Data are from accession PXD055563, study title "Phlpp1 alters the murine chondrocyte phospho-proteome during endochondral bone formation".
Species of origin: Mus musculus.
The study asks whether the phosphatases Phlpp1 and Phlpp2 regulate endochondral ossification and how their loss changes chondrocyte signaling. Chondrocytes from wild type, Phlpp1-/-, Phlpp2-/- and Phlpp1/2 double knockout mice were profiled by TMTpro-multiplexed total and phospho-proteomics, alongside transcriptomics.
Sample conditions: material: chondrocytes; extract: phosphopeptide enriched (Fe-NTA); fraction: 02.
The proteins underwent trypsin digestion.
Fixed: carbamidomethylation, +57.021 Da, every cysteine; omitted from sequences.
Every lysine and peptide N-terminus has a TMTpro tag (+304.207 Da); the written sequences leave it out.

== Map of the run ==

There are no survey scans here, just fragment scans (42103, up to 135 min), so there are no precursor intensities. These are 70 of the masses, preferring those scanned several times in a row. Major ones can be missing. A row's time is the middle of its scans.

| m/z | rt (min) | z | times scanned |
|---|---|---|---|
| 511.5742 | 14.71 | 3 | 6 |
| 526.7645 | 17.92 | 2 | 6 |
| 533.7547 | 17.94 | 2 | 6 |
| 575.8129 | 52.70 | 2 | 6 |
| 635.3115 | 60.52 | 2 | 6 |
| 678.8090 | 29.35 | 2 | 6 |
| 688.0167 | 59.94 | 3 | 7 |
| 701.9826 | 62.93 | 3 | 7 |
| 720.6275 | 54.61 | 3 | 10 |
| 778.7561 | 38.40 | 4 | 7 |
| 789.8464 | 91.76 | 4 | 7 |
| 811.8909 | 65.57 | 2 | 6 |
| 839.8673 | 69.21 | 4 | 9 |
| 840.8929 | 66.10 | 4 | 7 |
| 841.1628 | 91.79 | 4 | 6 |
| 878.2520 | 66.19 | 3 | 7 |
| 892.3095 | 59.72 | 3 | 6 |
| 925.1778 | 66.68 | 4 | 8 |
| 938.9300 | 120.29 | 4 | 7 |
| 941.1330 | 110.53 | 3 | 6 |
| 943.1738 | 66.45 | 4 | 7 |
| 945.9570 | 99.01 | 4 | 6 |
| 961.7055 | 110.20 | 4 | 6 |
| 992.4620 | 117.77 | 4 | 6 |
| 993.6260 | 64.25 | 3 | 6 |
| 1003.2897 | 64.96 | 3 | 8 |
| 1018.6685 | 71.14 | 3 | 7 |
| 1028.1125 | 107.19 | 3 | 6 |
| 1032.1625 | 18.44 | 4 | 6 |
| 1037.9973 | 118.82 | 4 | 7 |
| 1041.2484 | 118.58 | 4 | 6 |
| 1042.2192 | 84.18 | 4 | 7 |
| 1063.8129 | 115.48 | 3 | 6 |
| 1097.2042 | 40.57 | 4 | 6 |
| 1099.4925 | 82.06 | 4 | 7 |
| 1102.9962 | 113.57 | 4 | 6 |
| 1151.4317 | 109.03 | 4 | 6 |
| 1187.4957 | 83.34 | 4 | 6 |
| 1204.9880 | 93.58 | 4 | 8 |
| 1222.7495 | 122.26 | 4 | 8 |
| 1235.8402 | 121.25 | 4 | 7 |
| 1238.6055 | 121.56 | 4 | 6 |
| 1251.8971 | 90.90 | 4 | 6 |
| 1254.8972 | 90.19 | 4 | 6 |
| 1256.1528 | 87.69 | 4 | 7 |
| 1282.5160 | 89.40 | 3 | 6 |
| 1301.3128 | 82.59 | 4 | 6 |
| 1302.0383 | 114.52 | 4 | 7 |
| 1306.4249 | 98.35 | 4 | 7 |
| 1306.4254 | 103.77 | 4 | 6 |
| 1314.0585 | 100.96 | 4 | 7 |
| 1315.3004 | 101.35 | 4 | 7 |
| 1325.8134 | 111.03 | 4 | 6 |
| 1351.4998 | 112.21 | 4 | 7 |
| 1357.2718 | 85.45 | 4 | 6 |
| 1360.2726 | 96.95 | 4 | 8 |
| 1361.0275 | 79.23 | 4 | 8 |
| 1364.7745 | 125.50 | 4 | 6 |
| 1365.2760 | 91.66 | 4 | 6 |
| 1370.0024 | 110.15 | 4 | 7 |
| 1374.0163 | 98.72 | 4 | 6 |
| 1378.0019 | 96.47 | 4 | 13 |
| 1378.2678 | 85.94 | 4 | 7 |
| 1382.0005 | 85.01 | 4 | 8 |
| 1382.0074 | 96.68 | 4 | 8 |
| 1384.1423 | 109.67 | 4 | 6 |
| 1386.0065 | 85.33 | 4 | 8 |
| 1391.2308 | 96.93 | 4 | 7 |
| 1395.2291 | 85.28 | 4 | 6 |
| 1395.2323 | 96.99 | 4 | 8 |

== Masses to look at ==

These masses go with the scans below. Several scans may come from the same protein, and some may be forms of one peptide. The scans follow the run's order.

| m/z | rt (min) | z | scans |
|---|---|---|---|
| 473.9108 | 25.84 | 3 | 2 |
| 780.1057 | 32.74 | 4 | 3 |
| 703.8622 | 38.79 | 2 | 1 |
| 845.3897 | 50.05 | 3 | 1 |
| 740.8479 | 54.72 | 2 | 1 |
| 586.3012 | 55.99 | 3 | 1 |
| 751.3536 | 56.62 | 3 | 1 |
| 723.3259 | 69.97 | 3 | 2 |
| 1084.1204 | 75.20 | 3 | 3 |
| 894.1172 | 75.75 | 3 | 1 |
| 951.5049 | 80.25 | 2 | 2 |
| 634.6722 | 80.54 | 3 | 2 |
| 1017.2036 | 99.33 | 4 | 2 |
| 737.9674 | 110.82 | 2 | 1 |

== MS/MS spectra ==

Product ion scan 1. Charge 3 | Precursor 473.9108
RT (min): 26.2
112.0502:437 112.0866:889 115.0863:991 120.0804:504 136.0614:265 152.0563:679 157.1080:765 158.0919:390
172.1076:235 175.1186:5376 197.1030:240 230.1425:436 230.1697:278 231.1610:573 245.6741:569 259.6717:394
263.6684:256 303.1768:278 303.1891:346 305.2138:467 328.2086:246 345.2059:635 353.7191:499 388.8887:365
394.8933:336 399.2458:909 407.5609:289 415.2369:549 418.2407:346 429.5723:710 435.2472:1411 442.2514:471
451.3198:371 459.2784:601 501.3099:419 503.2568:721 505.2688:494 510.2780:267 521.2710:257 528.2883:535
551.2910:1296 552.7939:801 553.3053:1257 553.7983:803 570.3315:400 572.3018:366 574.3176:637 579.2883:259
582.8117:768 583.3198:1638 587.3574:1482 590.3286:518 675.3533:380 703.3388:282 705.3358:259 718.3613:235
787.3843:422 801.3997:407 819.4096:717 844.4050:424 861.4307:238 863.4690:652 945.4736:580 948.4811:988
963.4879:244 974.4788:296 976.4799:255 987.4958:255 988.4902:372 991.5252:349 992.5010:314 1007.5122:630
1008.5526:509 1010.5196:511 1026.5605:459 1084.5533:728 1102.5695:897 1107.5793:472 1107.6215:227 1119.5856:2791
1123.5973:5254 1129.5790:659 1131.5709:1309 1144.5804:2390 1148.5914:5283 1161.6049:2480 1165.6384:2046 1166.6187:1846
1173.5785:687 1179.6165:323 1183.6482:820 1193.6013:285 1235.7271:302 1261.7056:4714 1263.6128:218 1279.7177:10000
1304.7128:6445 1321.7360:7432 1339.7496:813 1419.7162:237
Suggested sequence: RGS(ph)FEAGRR
Confidence: 90%
Not ruled out: -
Source protein: Sarcoplasmic/endoplasmic reticulum calcium ATPase regulator ARLN (Arln, Q99M08)
Assignments: imm. R-NH3 at 112.09, imm. F at 120.08, y1-H2O+ at 157.11, y1-NH3+ at 158.09, y1+ at 175.12, y4++ at 230.14, b1++ at 231.16, b2++ at 259.67, intact tag at 305.21, y4-NH3+ at 442.25, y4+ at 459.28, b2-NH3+ at 501.31, b8-H3PO4++ at 574.32, b3-H3PO4+ at 587.36, y6-NH3+ at 718.36, y8-H3PO4+ at 861.43, b5-H3PO4+ at 863.47, b7-H3PO4+ at 991.53, precursor+ at 1419.72

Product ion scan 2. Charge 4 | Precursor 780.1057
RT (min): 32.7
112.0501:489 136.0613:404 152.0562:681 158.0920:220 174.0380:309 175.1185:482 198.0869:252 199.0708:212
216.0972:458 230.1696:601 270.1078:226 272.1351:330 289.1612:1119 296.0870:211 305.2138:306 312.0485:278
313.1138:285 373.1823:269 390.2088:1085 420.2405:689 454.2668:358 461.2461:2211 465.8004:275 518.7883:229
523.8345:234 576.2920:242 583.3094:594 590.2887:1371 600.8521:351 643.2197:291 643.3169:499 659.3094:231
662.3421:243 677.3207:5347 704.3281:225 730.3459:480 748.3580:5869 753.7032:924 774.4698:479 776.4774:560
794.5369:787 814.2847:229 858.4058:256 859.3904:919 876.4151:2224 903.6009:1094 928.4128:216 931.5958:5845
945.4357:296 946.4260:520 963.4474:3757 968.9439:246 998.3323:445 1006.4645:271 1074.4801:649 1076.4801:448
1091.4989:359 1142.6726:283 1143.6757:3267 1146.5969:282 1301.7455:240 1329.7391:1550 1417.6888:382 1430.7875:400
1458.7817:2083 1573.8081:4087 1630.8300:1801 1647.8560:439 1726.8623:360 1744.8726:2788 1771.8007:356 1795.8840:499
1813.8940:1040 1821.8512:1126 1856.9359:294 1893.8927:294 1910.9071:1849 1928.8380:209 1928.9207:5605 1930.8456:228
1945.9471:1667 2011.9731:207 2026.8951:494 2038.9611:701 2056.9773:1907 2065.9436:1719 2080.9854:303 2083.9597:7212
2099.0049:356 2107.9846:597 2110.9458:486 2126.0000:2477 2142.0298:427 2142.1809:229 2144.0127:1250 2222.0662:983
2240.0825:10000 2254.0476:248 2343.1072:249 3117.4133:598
Suggested sequence: GKHPDGEEDGNS(ph)DQSQASEATGGR
Confidence: 99%
Not ruled out: -
Source protein: Melanoma-associated antigen D1 (Maged2, Q9ER67)
Assignments: y1-NH3+ at 158.09, y1+ at 175.12, QS-H2O internal at 198.09, QS internal at 216.10, PDG internal at 270.11, y3-NH3+ at 272.14, y3+ at 289.16, intact tag at 305.21, y4-NH3+ at 373.18, y4+ at 390.21, y5+ at 461.25, y6+ at 590.29, b6++ at 600.85, PDGEED internal at 643.22, y7-H2O+ at 659.31, y7+ at 677.32, y8-H2O+ at 730.35, y8+ at 748.36, b2+ at 794.54, y9-H2O+ at 858.41, y9-NH3+ at 859.39, y9+ at 876.42, a3+ at 903.60, b3+ at 931.60, y10-H2O+ at 945.44, y10-NH3+ at 946.43, y10+ at 963.45, y11-NH3+ at 1074.48, y11+ at 1091.50, b5+ at 1143.68, a7+ at 1301.75, b7+ at 1329.74, a8+ at 1430.79, b8+ at 1458.78, b9+ at 1573.81, b10+ at 1630.83, b11-H2O+ at 1726.86, b11+ at 1744.87, b12-H3PO4+ at 1813.89, b13-H3PO4+ at 1928.92, b13+ at 2026.90, b14-H3PO4+ at 2056.98, b15-H3PO4+ at 2144.01, b17-H3PO4+ at 2343.11, precursor+ at 3117.41

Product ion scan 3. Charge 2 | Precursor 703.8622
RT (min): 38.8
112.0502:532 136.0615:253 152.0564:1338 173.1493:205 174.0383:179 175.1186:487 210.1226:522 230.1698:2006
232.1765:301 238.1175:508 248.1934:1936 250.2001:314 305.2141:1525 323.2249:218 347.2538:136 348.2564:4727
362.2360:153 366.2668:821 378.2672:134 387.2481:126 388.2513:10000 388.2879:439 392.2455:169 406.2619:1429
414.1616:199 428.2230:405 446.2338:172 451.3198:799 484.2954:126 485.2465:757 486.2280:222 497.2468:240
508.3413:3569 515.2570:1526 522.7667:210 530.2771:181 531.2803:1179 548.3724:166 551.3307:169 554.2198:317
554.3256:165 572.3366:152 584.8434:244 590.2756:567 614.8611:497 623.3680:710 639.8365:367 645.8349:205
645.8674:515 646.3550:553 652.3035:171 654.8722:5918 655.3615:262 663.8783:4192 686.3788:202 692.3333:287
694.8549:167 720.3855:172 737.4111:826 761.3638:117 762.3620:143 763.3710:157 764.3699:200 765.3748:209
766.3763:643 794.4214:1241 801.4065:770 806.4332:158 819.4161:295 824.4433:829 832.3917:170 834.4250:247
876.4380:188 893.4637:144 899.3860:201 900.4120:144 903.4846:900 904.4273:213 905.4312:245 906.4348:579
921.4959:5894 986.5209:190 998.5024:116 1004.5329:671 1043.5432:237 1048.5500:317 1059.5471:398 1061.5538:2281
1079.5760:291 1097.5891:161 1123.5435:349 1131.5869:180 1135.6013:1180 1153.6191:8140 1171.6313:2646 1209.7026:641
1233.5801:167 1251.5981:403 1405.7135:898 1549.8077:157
Suggested sequence: T(ph)PSNDGK
Confidence: 99%
Not ruled out: -
Source protein: Mediator of RNA polymerase II transcription subunit 1 (Med1, Q925J9)
Assignments: intact tag at 305.21, PSND internal at 414.16, y1+ at 451.32, b1+ at 486.23, y2+ at 508.34, b3-H3PO4+ at 572.34, y3+ at 623.37, b3-H2O+ at 652.30, precursor-H3PO4++ at 654.87, b4-H3PO4+ at 686.38, precursor-H2O++ at 694.85, y4-NH3+ at 720.39, y4+ at 737.41, b5-H3PO4+ at 801.41, y5-H2O+ at 806.43, y5+ at 824.44, b5+ at 899.39, y6-H2O+ at 903.48, y6+ at 921.50

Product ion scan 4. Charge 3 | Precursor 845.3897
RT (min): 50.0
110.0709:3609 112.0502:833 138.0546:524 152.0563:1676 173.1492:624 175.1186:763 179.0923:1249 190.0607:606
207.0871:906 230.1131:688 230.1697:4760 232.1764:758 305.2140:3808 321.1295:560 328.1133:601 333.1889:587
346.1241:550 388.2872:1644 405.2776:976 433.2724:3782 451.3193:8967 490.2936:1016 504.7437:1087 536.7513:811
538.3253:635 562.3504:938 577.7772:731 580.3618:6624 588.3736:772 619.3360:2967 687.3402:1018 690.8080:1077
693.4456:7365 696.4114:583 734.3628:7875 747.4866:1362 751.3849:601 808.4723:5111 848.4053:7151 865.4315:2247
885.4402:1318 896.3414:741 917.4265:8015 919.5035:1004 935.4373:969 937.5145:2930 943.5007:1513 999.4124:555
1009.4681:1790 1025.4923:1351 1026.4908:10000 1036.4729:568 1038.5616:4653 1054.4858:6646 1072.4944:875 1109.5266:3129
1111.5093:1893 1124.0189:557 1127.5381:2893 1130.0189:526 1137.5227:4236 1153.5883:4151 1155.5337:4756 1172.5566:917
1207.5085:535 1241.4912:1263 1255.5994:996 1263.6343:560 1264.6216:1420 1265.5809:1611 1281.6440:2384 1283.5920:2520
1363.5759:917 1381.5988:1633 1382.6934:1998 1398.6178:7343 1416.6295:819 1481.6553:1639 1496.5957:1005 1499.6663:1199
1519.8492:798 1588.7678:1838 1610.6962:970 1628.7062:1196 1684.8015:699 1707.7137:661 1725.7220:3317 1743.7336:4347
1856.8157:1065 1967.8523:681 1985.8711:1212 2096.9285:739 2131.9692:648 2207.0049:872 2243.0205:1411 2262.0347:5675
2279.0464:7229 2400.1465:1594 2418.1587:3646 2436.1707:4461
Suggested sequence: QGEDNSHT(ph)QDTEDLEK
Confidence: 65%
Not ruled out: QGEDNS(ph)HTQDTEDLEK (35%)
Localization is not certain.
Source protein: Protein LYRIC (Mtdh, Q80WJ7)
Assignments (best match): imm. H at 110.07, intact tag at 305.21, DTE-H2O internal at 328.11, DTE internal at 346.12, a1+ at 405.28, b1+ at 433.27, y1+ at 451.32, b2+ at 490.29, b7++ at 536.75, y2-H2O+ at 562.35, y2+ at 580.36, b3+ at 619.34, y3+ at 693.45, b4+ at 734.36, y4+ at 808.47, b5+ at 848.41, b6-H2O+ at 917.43, y5-H2O+ at 919.50, b6+ at 935.44, y5+ at 937.51, y6+ at 1038.56, b7-H2O+ at 1054.49, b7+ at 1072.49, y7+ at 1153.59, b8-H3PO4+ at 1155.53, y8-H2O+ at 1263.63, y8-NH3+ at 1264.62, y8+ at 1281.64, b9-H3PO4+ at 1283.59, b10-H3PO4+ at 1398.62, b10+ at 1496.60, b11-H3PO4+ at 1499.67, y11-H3PO4+ at 1588.77, b12-H3PO4+ at 1628.71, b13-H3PO4+ at 1743.73, b14-H3PO4+ at 1856.82, b15-H3PO4+ at 1985.87

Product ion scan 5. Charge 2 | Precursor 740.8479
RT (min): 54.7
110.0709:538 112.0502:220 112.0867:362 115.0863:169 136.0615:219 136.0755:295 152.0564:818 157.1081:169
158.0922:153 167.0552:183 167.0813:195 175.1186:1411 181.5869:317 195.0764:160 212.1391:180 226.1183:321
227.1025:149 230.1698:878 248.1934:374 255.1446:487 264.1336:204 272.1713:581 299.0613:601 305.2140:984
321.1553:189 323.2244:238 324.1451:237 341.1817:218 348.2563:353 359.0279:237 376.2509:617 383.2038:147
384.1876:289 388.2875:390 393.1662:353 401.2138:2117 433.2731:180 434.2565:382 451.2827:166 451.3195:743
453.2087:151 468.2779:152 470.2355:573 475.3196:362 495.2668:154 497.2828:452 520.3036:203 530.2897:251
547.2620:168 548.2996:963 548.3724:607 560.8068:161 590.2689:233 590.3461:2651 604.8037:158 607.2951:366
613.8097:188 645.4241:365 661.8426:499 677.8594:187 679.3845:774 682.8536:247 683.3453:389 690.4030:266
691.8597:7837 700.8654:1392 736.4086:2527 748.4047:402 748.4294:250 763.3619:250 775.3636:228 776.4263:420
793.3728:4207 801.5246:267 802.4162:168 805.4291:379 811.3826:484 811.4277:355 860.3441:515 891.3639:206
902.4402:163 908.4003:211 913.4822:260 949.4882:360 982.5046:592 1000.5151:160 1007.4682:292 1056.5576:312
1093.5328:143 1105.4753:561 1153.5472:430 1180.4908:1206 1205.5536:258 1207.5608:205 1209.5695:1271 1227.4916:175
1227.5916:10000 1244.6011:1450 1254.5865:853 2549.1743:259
Suggested sequence: AVDWHS(ph)PER
Confidence: 98%
Not ruled out: -
Source protein: A-kinase-interacting protein 1 (Akip1, Q9JJR5)
Assignments: imm. H at 110.07, imm. R-NH3 at 112.09, y1-H2O+ at 157.11, y1-NH3+ at 158.09, y1+ at 175.12, intact tag at 305.21, a1+ at 348.26, b1+ at 376.25, y3-H2O+ at 383.20, y3-NH3+ at 384.19, y3+ at 401.21, y4-H3PO4+ at 470.24, b2+ at 475.32, b3+ at 590.35, b8-H3PO4++ at 604.80, y5-H3PO4+ at 607.30, precursor-H3PO4++ at 691.86, a4+ at 748.43, b4+ at 776.43, y6-H3PO4+ at 793.37, y7-H3PO4+ at 908.40, b5+ at 913.48, b6-H3PO4+ at 982.50, y8-H3PO4+ at 1007.47

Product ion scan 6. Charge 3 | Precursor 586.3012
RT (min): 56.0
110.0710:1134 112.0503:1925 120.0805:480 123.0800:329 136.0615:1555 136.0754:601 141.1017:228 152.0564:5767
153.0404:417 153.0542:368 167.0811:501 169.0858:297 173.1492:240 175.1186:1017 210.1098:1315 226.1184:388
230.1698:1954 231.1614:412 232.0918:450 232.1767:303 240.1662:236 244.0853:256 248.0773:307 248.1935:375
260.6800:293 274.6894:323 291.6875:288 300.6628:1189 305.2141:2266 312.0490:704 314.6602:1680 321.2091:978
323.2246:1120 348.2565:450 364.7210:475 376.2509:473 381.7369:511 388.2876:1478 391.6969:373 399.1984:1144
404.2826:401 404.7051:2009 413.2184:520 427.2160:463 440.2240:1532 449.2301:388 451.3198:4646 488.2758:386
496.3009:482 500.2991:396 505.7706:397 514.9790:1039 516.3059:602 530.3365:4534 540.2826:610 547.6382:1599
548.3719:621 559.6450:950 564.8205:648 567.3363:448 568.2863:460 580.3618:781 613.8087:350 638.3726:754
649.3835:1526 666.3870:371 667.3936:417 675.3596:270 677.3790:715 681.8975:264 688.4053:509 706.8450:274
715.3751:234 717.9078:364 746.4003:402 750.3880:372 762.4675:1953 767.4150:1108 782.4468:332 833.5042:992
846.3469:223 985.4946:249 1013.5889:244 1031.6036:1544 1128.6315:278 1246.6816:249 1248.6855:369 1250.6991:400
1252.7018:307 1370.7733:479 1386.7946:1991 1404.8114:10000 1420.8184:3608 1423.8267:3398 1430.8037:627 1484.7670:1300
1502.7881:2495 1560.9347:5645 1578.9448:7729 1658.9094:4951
Suggested sequence: RS(ph)PTALS(ph)EK
Confidence: 90%
Not ruled out: RS(ph)PT(ph)ALSEK (5%)
Localization is not certain.
Source protein: Zinc finger protein 318 (Znf318, Q99PP2)
Assignments (best match): b1++ at 231.16, intact tag at 305.21, b2++ at 314.66, b4-H3PO4++ at 364.72, y4-H3PO4++ at 381.74, b4-H2O++ at 404.71, b5-H2O++ at 440.22, b5++ at 449.23, y1+ at 451.32, b6++ at 505.77, y7-H3PO4++ at 516.31, b2-H3PO4+ at 530.34, b7-H3PO4++ at 540.28, y2+ at 580.36, y3-H3PO4+ at 649.38, y4-H3PO4+ at 762.47, y5-H3PO4+ at 833.50, y7-H3PO4+ at 1031.60

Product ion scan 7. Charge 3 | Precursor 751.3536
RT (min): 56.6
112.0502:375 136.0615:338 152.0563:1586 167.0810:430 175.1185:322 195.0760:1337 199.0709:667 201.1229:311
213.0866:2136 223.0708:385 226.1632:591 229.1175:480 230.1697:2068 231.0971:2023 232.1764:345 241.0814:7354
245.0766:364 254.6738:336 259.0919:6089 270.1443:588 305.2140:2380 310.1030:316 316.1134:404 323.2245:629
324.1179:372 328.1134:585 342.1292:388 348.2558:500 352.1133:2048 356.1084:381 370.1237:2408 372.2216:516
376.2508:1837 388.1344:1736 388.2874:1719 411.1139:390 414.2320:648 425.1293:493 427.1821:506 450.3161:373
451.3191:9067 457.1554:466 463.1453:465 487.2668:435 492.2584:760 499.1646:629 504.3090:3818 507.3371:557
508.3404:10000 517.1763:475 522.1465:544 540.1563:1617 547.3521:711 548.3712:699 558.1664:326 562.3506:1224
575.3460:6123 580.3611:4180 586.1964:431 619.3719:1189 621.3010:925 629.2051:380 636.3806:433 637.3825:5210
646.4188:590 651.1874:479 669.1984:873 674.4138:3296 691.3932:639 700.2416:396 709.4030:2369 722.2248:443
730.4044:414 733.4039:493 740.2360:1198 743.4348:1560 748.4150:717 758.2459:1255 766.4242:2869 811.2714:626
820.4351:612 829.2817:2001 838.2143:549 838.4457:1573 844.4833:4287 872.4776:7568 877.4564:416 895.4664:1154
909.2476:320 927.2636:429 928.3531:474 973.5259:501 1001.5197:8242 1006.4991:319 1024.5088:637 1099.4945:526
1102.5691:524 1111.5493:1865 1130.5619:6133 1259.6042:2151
Suggested sequence: no confident match

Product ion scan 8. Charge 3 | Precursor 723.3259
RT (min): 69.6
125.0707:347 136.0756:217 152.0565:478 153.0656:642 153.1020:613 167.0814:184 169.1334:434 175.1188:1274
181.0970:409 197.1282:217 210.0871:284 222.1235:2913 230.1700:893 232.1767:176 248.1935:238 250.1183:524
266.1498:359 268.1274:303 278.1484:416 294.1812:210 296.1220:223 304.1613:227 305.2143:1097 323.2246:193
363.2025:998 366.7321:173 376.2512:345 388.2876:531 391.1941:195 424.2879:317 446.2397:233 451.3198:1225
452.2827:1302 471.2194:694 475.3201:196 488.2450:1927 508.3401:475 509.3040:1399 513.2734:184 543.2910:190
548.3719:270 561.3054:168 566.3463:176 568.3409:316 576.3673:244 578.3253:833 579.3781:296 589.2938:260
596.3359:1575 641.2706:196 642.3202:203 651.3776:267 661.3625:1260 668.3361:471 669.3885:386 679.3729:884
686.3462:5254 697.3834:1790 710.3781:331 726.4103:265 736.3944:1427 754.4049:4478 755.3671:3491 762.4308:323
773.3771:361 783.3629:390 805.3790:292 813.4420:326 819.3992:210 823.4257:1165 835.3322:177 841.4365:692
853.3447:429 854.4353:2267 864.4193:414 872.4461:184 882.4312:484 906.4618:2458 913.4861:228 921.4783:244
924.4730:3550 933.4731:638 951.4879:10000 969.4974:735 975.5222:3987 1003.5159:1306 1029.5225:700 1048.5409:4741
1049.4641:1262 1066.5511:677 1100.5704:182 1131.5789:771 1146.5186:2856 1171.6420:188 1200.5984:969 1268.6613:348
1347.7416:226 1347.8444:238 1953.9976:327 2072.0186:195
Suggested sequence: FGSTGST(ph)PPVS(ph)PTPSER
Confidence: 98%
Not ruled out: -
Source protein: Myocardin-related transcription factor A (Mrtfa, Q8K4J6)
Assignments: PV-CO internal at 169.13, y1+ at 175.12, PV internal at 197.13, PPV internal at 294.18, y2+ at 304.16, intact tag at 305.21, y3+ at 391.19, a1+ at 424.29, b1+ at 452.28, y4-NH3+ at 471.22, y4+ at 488.25, b2+ at 509.30, a3+ at 568.34, b3-H2O+ at 578.33, y5+ at 589.29, b3+ at 596.34, y6-H2O+ at 668.34, a4+ at 669.39, b4-H2O+ at 679.37, y6+ at 686.35, b4+ at 697.38, a5+ at 726.41, b5-H2O+ at 736.39, b5+ at 754.40, y7-H3PO4+ at 755.37, a6+ at 813.44, b6-H2O+ at 823.43, y7-H2O+ at 835.33, b6+ at 841.44, y7+ at 853.34, y8-H3PO4+ at 854.44, b7-H3PO4+ at 924.47, y9-H3PO4+ at 951.49, y10-H3PO4+ at 1048.54, y9+ at 1049.46, y10+ at 1146.52

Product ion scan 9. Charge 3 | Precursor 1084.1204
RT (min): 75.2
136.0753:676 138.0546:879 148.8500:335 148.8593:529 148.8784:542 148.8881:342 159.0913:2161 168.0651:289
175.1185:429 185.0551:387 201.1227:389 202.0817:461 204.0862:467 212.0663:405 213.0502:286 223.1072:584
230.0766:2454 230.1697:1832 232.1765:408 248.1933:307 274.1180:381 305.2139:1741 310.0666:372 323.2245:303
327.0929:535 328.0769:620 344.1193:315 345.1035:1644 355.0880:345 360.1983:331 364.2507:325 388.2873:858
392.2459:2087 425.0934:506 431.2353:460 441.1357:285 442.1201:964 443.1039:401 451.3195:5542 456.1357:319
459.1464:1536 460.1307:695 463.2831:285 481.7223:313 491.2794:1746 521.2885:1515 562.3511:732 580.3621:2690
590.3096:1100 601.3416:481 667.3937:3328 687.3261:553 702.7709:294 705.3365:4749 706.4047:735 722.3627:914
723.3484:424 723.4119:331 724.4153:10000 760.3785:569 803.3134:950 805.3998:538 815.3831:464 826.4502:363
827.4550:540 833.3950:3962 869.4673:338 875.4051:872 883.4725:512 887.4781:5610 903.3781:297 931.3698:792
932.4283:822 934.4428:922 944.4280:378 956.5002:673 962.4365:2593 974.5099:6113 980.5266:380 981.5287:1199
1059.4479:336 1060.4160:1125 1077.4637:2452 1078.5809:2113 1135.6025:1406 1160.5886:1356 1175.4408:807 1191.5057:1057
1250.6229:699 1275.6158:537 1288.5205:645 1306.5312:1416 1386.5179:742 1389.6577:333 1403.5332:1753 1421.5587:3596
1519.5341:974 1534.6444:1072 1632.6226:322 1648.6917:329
Suggested sequence: SES(ph)DQEDNDDINDNDWSYGSEK
Confidence: 99%
Not ruled out: -
Source protein: Ataxin-7-like protein 3 (Atxn7l3, A2AWT3)
Assignments: imm. Y at 136.08, imm. W at 159.09, DN-CO internal at 202.08, DN internal at 230.08, WS internal at 274.12, intact tag at 305.21, NDN internal at 344.12, DND internal at 345.10, a1+ at 364.25, b1+ at 392.25, y1+ at 451.32, NDND internal at 459.15, DNDD internal at 460.13, b2+ at 521.29, y2-H2O+ at 562.35, y2+ at 580.36, b3-H3PO4+ at 590.31, y3+ at 667.39, b4-H3PO4+ at 705.34, y4-H2O+ at 706.40, y4+ at 724.42, b4+ at 803.31, b5-H3PO4+ at 833.40, y5-H2O+ at 869.47, y5+ at 887.48, a5+ at 903.38, b5+ at 931.37, y6-H2O+ at 956.50, b6-H3PO4+ at 962.44, y6+ at 974.51, b6+ at 1060.42, b7-H3PO4+ at 1077.46, y7+ at 1160.59, b7+ at 1175.44, b8-H3PO4+ at 1191.51, y8+ at 1275.62, b9-H3PO4+ at 1306.53, y9+ at 1389.66, b10-H3PO4+ at 1421.56, b10+ at 1519.53, b11-H3PO4+ at 1534.64, b11+ at 1632.62, b12-H3PO4+ at 1648.69

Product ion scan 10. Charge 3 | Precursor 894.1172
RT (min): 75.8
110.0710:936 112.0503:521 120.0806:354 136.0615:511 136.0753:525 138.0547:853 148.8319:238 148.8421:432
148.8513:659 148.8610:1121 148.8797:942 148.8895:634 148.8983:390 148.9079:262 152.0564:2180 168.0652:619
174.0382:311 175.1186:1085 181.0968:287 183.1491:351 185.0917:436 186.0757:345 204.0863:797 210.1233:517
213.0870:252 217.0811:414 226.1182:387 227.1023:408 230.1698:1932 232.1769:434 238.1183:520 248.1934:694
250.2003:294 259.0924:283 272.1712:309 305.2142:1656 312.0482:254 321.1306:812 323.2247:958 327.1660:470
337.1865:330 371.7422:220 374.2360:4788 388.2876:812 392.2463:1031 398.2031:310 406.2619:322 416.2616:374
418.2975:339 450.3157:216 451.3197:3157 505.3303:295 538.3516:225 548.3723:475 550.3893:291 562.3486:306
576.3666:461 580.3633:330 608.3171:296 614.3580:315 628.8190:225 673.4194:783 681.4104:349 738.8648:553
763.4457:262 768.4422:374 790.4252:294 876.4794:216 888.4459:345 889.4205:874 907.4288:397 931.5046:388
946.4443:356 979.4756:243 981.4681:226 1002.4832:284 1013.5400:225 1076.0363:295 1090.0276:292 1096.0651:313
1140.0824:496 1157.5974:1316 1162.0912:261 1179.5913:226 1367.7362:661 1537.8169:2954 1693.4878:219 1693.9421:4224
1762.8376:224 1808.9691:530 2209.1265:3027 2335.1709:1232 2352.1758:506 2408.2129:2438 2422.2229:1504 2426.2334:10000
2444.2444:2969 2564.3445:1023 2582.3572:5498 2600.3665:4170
Suggested sequence: S(ph)PSSEDGIRPLPEYSTEK
Confidence: 40%
Not ruled out: SPS(ph)SEDGIRPLPEYSTEK (40%); SPSS(ph)EDGIRPLPEYSTEK (20%)
Localization is not certain.
Source protein: Mediator of RNA polymerase II transcription subunit 1 (Med1, Q925J9)
Assignments (best match): imm. Y at 136.08, intact tag at 305.21, y1+ at 451.32, y2-H2O+ at 562.35, y2+ at 580.36, b9-H3PO4++ at 608.32, y3+ at 681.41, y4+ at 768.44, precursor-NH3+++ at 888.45, b6-H3PO4+ at 889.42, y5+ at 931.50, b7-H3PO4+ at 946.44, y17-H2O++ at 1096.07, y7+ at 1157.60, y9+ at 1367.74, y12+ at 1693.94, y13+ at 1808.97, y17+ at 2209.13

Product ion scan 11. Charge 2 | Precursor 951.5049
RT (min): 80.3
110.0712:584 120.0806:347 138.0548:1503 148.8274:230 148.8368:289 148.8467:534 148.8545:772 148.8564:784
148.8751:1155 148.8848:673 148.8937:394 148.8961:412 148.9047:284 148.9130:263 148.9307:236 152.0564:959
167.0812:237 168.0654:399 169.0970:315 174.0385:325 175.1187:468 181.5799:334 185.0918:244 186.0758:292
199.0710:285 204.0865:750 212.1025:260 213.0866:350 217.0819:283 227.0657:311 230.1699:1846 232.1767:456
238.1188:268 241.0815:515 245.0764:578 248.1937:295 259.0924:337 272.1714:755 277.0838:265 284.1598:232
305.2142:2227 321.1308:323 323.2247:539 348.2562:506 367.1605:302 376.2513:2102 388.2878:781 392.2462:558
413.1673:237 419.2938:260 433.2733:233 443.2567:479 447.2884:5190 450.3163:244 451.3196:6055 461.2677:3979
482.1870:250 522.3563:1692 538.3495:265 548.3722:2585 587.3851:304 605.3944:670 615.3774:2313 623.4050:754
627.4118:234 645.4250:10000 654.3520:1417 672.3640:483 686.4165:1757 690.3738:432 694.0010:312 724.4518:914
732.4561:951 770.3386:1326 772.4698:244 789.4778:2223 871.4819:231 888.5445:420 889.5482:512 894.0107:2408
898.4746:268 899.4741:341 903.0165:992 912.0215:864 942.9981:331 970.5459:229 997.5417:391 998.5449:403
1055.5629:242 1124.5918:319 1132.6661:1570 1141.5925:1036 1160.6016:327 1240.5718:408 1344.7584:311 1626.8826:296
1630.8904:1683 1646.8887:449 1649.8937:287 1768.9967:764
Suggested sequence: SS(ph)PNPFVGSPPK
Confidence: 99%
Not ruled out: -
Source protein: Disabled homolog 2 (Dab2, P98078)
Assignments: imm. F at 120.08, intact tag at 305.21, b1+ at 392.25, y1+ at 451.32, b2-H3PO4+ at 461.27, y2+ at 548.37, y3-H2O+ at 627.41, y3+ at 645.43, b4-H3PO4+ at 672.36, y4+ at 732.46, b4+ at 770.34, y5+ at 789.48, y6+ at 888.54, precursor-NH3++ at 943.00, y8+ at 1132.67

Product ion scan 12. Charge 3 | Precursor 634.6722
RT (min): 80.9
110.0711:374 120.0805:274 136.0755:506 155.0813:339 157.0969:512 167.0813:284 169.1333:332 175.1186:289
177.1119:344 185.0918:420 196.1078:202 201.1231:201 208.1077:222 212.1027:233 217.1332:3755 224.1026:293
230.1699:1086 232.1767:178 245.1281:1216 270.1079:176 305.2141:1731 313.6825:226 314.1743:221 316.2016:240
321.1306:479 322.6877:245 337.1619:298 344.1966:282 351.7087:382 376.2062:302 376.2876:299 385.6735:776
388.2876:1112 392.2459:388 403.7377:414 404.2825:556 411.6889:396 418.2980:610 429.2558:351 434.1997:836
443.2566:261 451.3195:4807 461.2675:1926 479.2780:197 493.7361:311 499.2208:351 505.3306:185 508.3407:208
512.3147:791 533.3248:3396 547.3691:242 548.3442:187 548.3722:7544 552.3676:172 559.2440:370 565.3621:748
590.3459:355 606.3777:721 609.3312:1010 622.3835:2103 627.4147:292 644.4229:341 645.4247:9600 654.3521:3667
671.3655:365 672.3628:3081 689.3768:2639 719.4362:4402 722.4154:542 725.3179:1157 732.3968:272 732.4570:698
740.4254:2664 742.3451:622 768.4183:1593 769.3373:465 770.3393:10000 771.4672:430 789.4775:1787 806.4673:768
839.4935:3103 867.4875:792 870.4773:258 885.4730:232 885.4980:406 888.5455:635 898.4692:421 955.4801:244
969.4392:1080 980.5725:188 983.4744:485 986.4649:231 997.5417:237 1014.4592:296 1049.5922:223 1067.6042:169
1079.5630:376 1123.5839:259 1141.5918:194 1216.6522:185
The same neutral mass as scan 11, in a different charge state. Recurring here: that scan's b1+, b4+, y1+, y2+, y3+, y4+, y5+ and y6+.
Suggested sequence: SS(ph)PNPFVGSPPK
Confidence: 99%
Not ruled out: -
Source protein: Disabled homolog 2 (Dab2, P98078)
Assignments: imm. F at 120.08, VG internal at 157.10, SP-H2O internal at 167.08, SP internal at 185.09, PN internal at 212.10, PF-CO internal at 217.13, PF internal at 245.13, intact tag at 305.21, PFV internal at 344.20, b1+ at 392.25, y1+ at 451.32, b2-H3PO4+ at 461.27, y2+ at 548.37, b2+ at 559.24, y3-H2O+ at 627.41, y3+ at 645.42, b4-H3PO4+ at 672.36, y4+ at 732.46, a4+ at 742.35, b4+ at 770.34, y5-H2O+ at 771.47, y5+ at 789.48, y6+ at 888.55, a6+ at 986.46, b6+ at 1014.46

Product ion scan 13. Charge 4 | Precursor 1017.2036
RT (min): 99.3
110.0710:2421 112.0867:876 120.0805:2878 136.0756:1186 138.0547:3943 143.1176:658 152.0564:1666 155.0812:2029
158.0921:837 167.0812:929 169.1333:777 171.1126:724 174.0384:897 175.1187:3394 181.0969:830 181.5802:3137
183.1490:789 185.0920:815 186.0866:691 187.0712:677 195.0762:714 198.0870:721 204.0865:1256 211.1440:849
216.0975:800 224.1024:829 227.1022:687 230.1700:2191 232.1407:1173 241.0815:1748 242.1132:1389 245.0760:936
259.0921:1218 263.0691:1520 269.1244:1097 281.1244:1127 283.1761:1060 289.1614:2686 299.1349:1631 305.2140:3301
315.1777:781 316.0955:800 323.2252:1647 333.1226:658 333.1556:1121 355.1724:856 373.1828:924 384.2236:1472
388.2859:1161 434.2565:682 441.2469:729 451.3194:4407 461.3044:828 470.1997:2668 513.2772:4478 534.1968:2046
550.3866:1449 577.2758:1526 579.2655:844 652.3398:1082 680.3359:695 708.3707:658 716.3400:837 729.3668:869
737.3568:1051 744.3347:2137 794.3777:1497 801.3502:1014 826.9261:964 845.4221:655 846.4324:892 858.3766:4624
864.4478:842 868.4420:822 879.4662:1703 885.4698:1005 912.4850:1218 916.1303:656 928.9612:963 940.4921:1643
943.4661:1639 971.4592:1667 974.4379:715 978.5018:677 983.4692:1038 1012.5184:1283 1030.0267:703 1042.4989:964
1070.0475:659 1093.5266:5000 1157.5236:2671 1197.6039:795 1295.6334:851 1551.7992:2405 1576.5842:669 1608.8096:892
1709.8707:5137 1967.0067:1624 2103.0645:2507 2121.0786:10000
Suggested sequence: no confident match

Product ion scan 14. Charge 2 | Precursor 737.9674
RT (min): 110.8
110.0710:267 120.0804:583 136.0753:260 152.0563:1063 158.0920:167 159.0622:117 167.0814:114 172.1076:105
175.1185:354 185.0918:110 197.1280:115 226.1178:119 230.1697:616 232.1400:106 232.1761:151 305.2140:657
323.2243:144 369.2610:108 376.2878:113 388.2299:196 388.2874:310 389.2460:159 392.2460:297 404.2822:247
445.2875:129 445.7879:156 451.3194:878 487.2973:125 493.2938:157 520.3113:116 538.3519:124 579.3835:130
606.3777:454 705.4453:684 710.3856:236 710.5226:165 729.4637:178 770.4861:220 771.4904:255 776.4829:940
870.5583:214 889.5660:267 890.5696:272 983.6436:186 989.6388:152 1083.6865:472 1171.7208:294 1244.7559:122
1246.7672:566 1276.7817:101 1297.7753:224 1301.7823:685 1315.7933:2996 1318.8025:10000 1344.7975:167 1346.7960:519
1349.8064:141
Suggested sequence: STLVAIVVGVGR
Confidence: 99%
Not ruled out: -
Source protein: Peptidyl-prolyl cis-trans isomerase FKBP10 (Fkbp10, Q61576)
Assignments: y1-NH3+ at 158.09, y1+ at 175.12, y2+ at 232.14, intact tag at 305.21, y4+ at 388.23, b1+ at 392.25, y5+ at 487.30, b2+ at 493.29, b3+ at 606.38, b4+ at 705.45, y8+ at 770.49, b5+ at 776.48, b6+ at 889.57, b6+ M+1 at 890.57, y11+ at 1083.69

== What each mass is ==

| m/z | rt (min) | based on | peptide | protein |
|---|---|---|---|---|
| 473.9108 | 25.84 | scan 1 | RGS(ph)FEAGRR | Arln |
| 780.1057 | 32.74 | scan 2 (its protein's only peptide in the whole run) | GKHPDGEEDGNS(ph)DQSQASEATGGR | Maged2 (rests on one peptide) |
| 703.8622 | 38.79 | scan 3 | T(ph)PSNDGK | Med1 |
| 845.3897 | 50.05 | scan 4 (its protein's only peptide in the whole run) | QGEDNSHT(ph)QDTEDLEK (site uncertain) | Mtdh (rests on one peptide) |
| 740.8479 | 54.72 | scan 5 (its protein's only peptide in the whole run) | AVDWHS(ph)PER | Akip1 (rests on one peptide) |
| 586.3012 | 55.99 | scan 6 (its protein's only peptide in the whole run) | RS(ph)PTALS(ph)EK (site uncertain) | Znf318 (rests on one peptide) |
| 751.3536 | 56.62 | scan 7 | unknown | - |
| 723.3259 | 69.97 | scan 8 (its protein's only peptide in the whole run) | FGSTGST(ph)PPVS(ph)PTPSER | Mrtfa (rests on one peptide) |
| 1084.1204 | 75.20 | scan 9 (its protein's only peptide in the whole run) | SES(ph)DQEDNDDINDNDWSYGSEK | Atxn7l3 (rests on one peptide) |
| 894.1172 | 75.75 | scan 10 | S(ph)PSSEDGIRPLPEYSTEK (site uncertain) | Med1 |
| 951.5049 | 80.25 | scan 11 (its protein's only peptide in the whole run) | SS(ph)PNPFVGSPPK | Dab2 (rests on one peptide) |
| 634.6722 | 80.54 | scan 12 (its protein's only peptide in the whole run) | SS(ph)PNPFVGSPPK | Dab2 (rests on one peptide) |
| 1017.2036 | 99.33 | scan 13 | unknown | - |
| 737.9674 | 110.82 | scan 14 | STLVAIVVGVGR | Fkbp10 |

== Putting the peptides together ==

- Scans 3 and 10: 2 peptides of Mediator of RNA polymerase II transcription subunit 1 (Med1, Q925J9). These scans cover residues 998-1004 and 1481-1498 of its 1575 residues.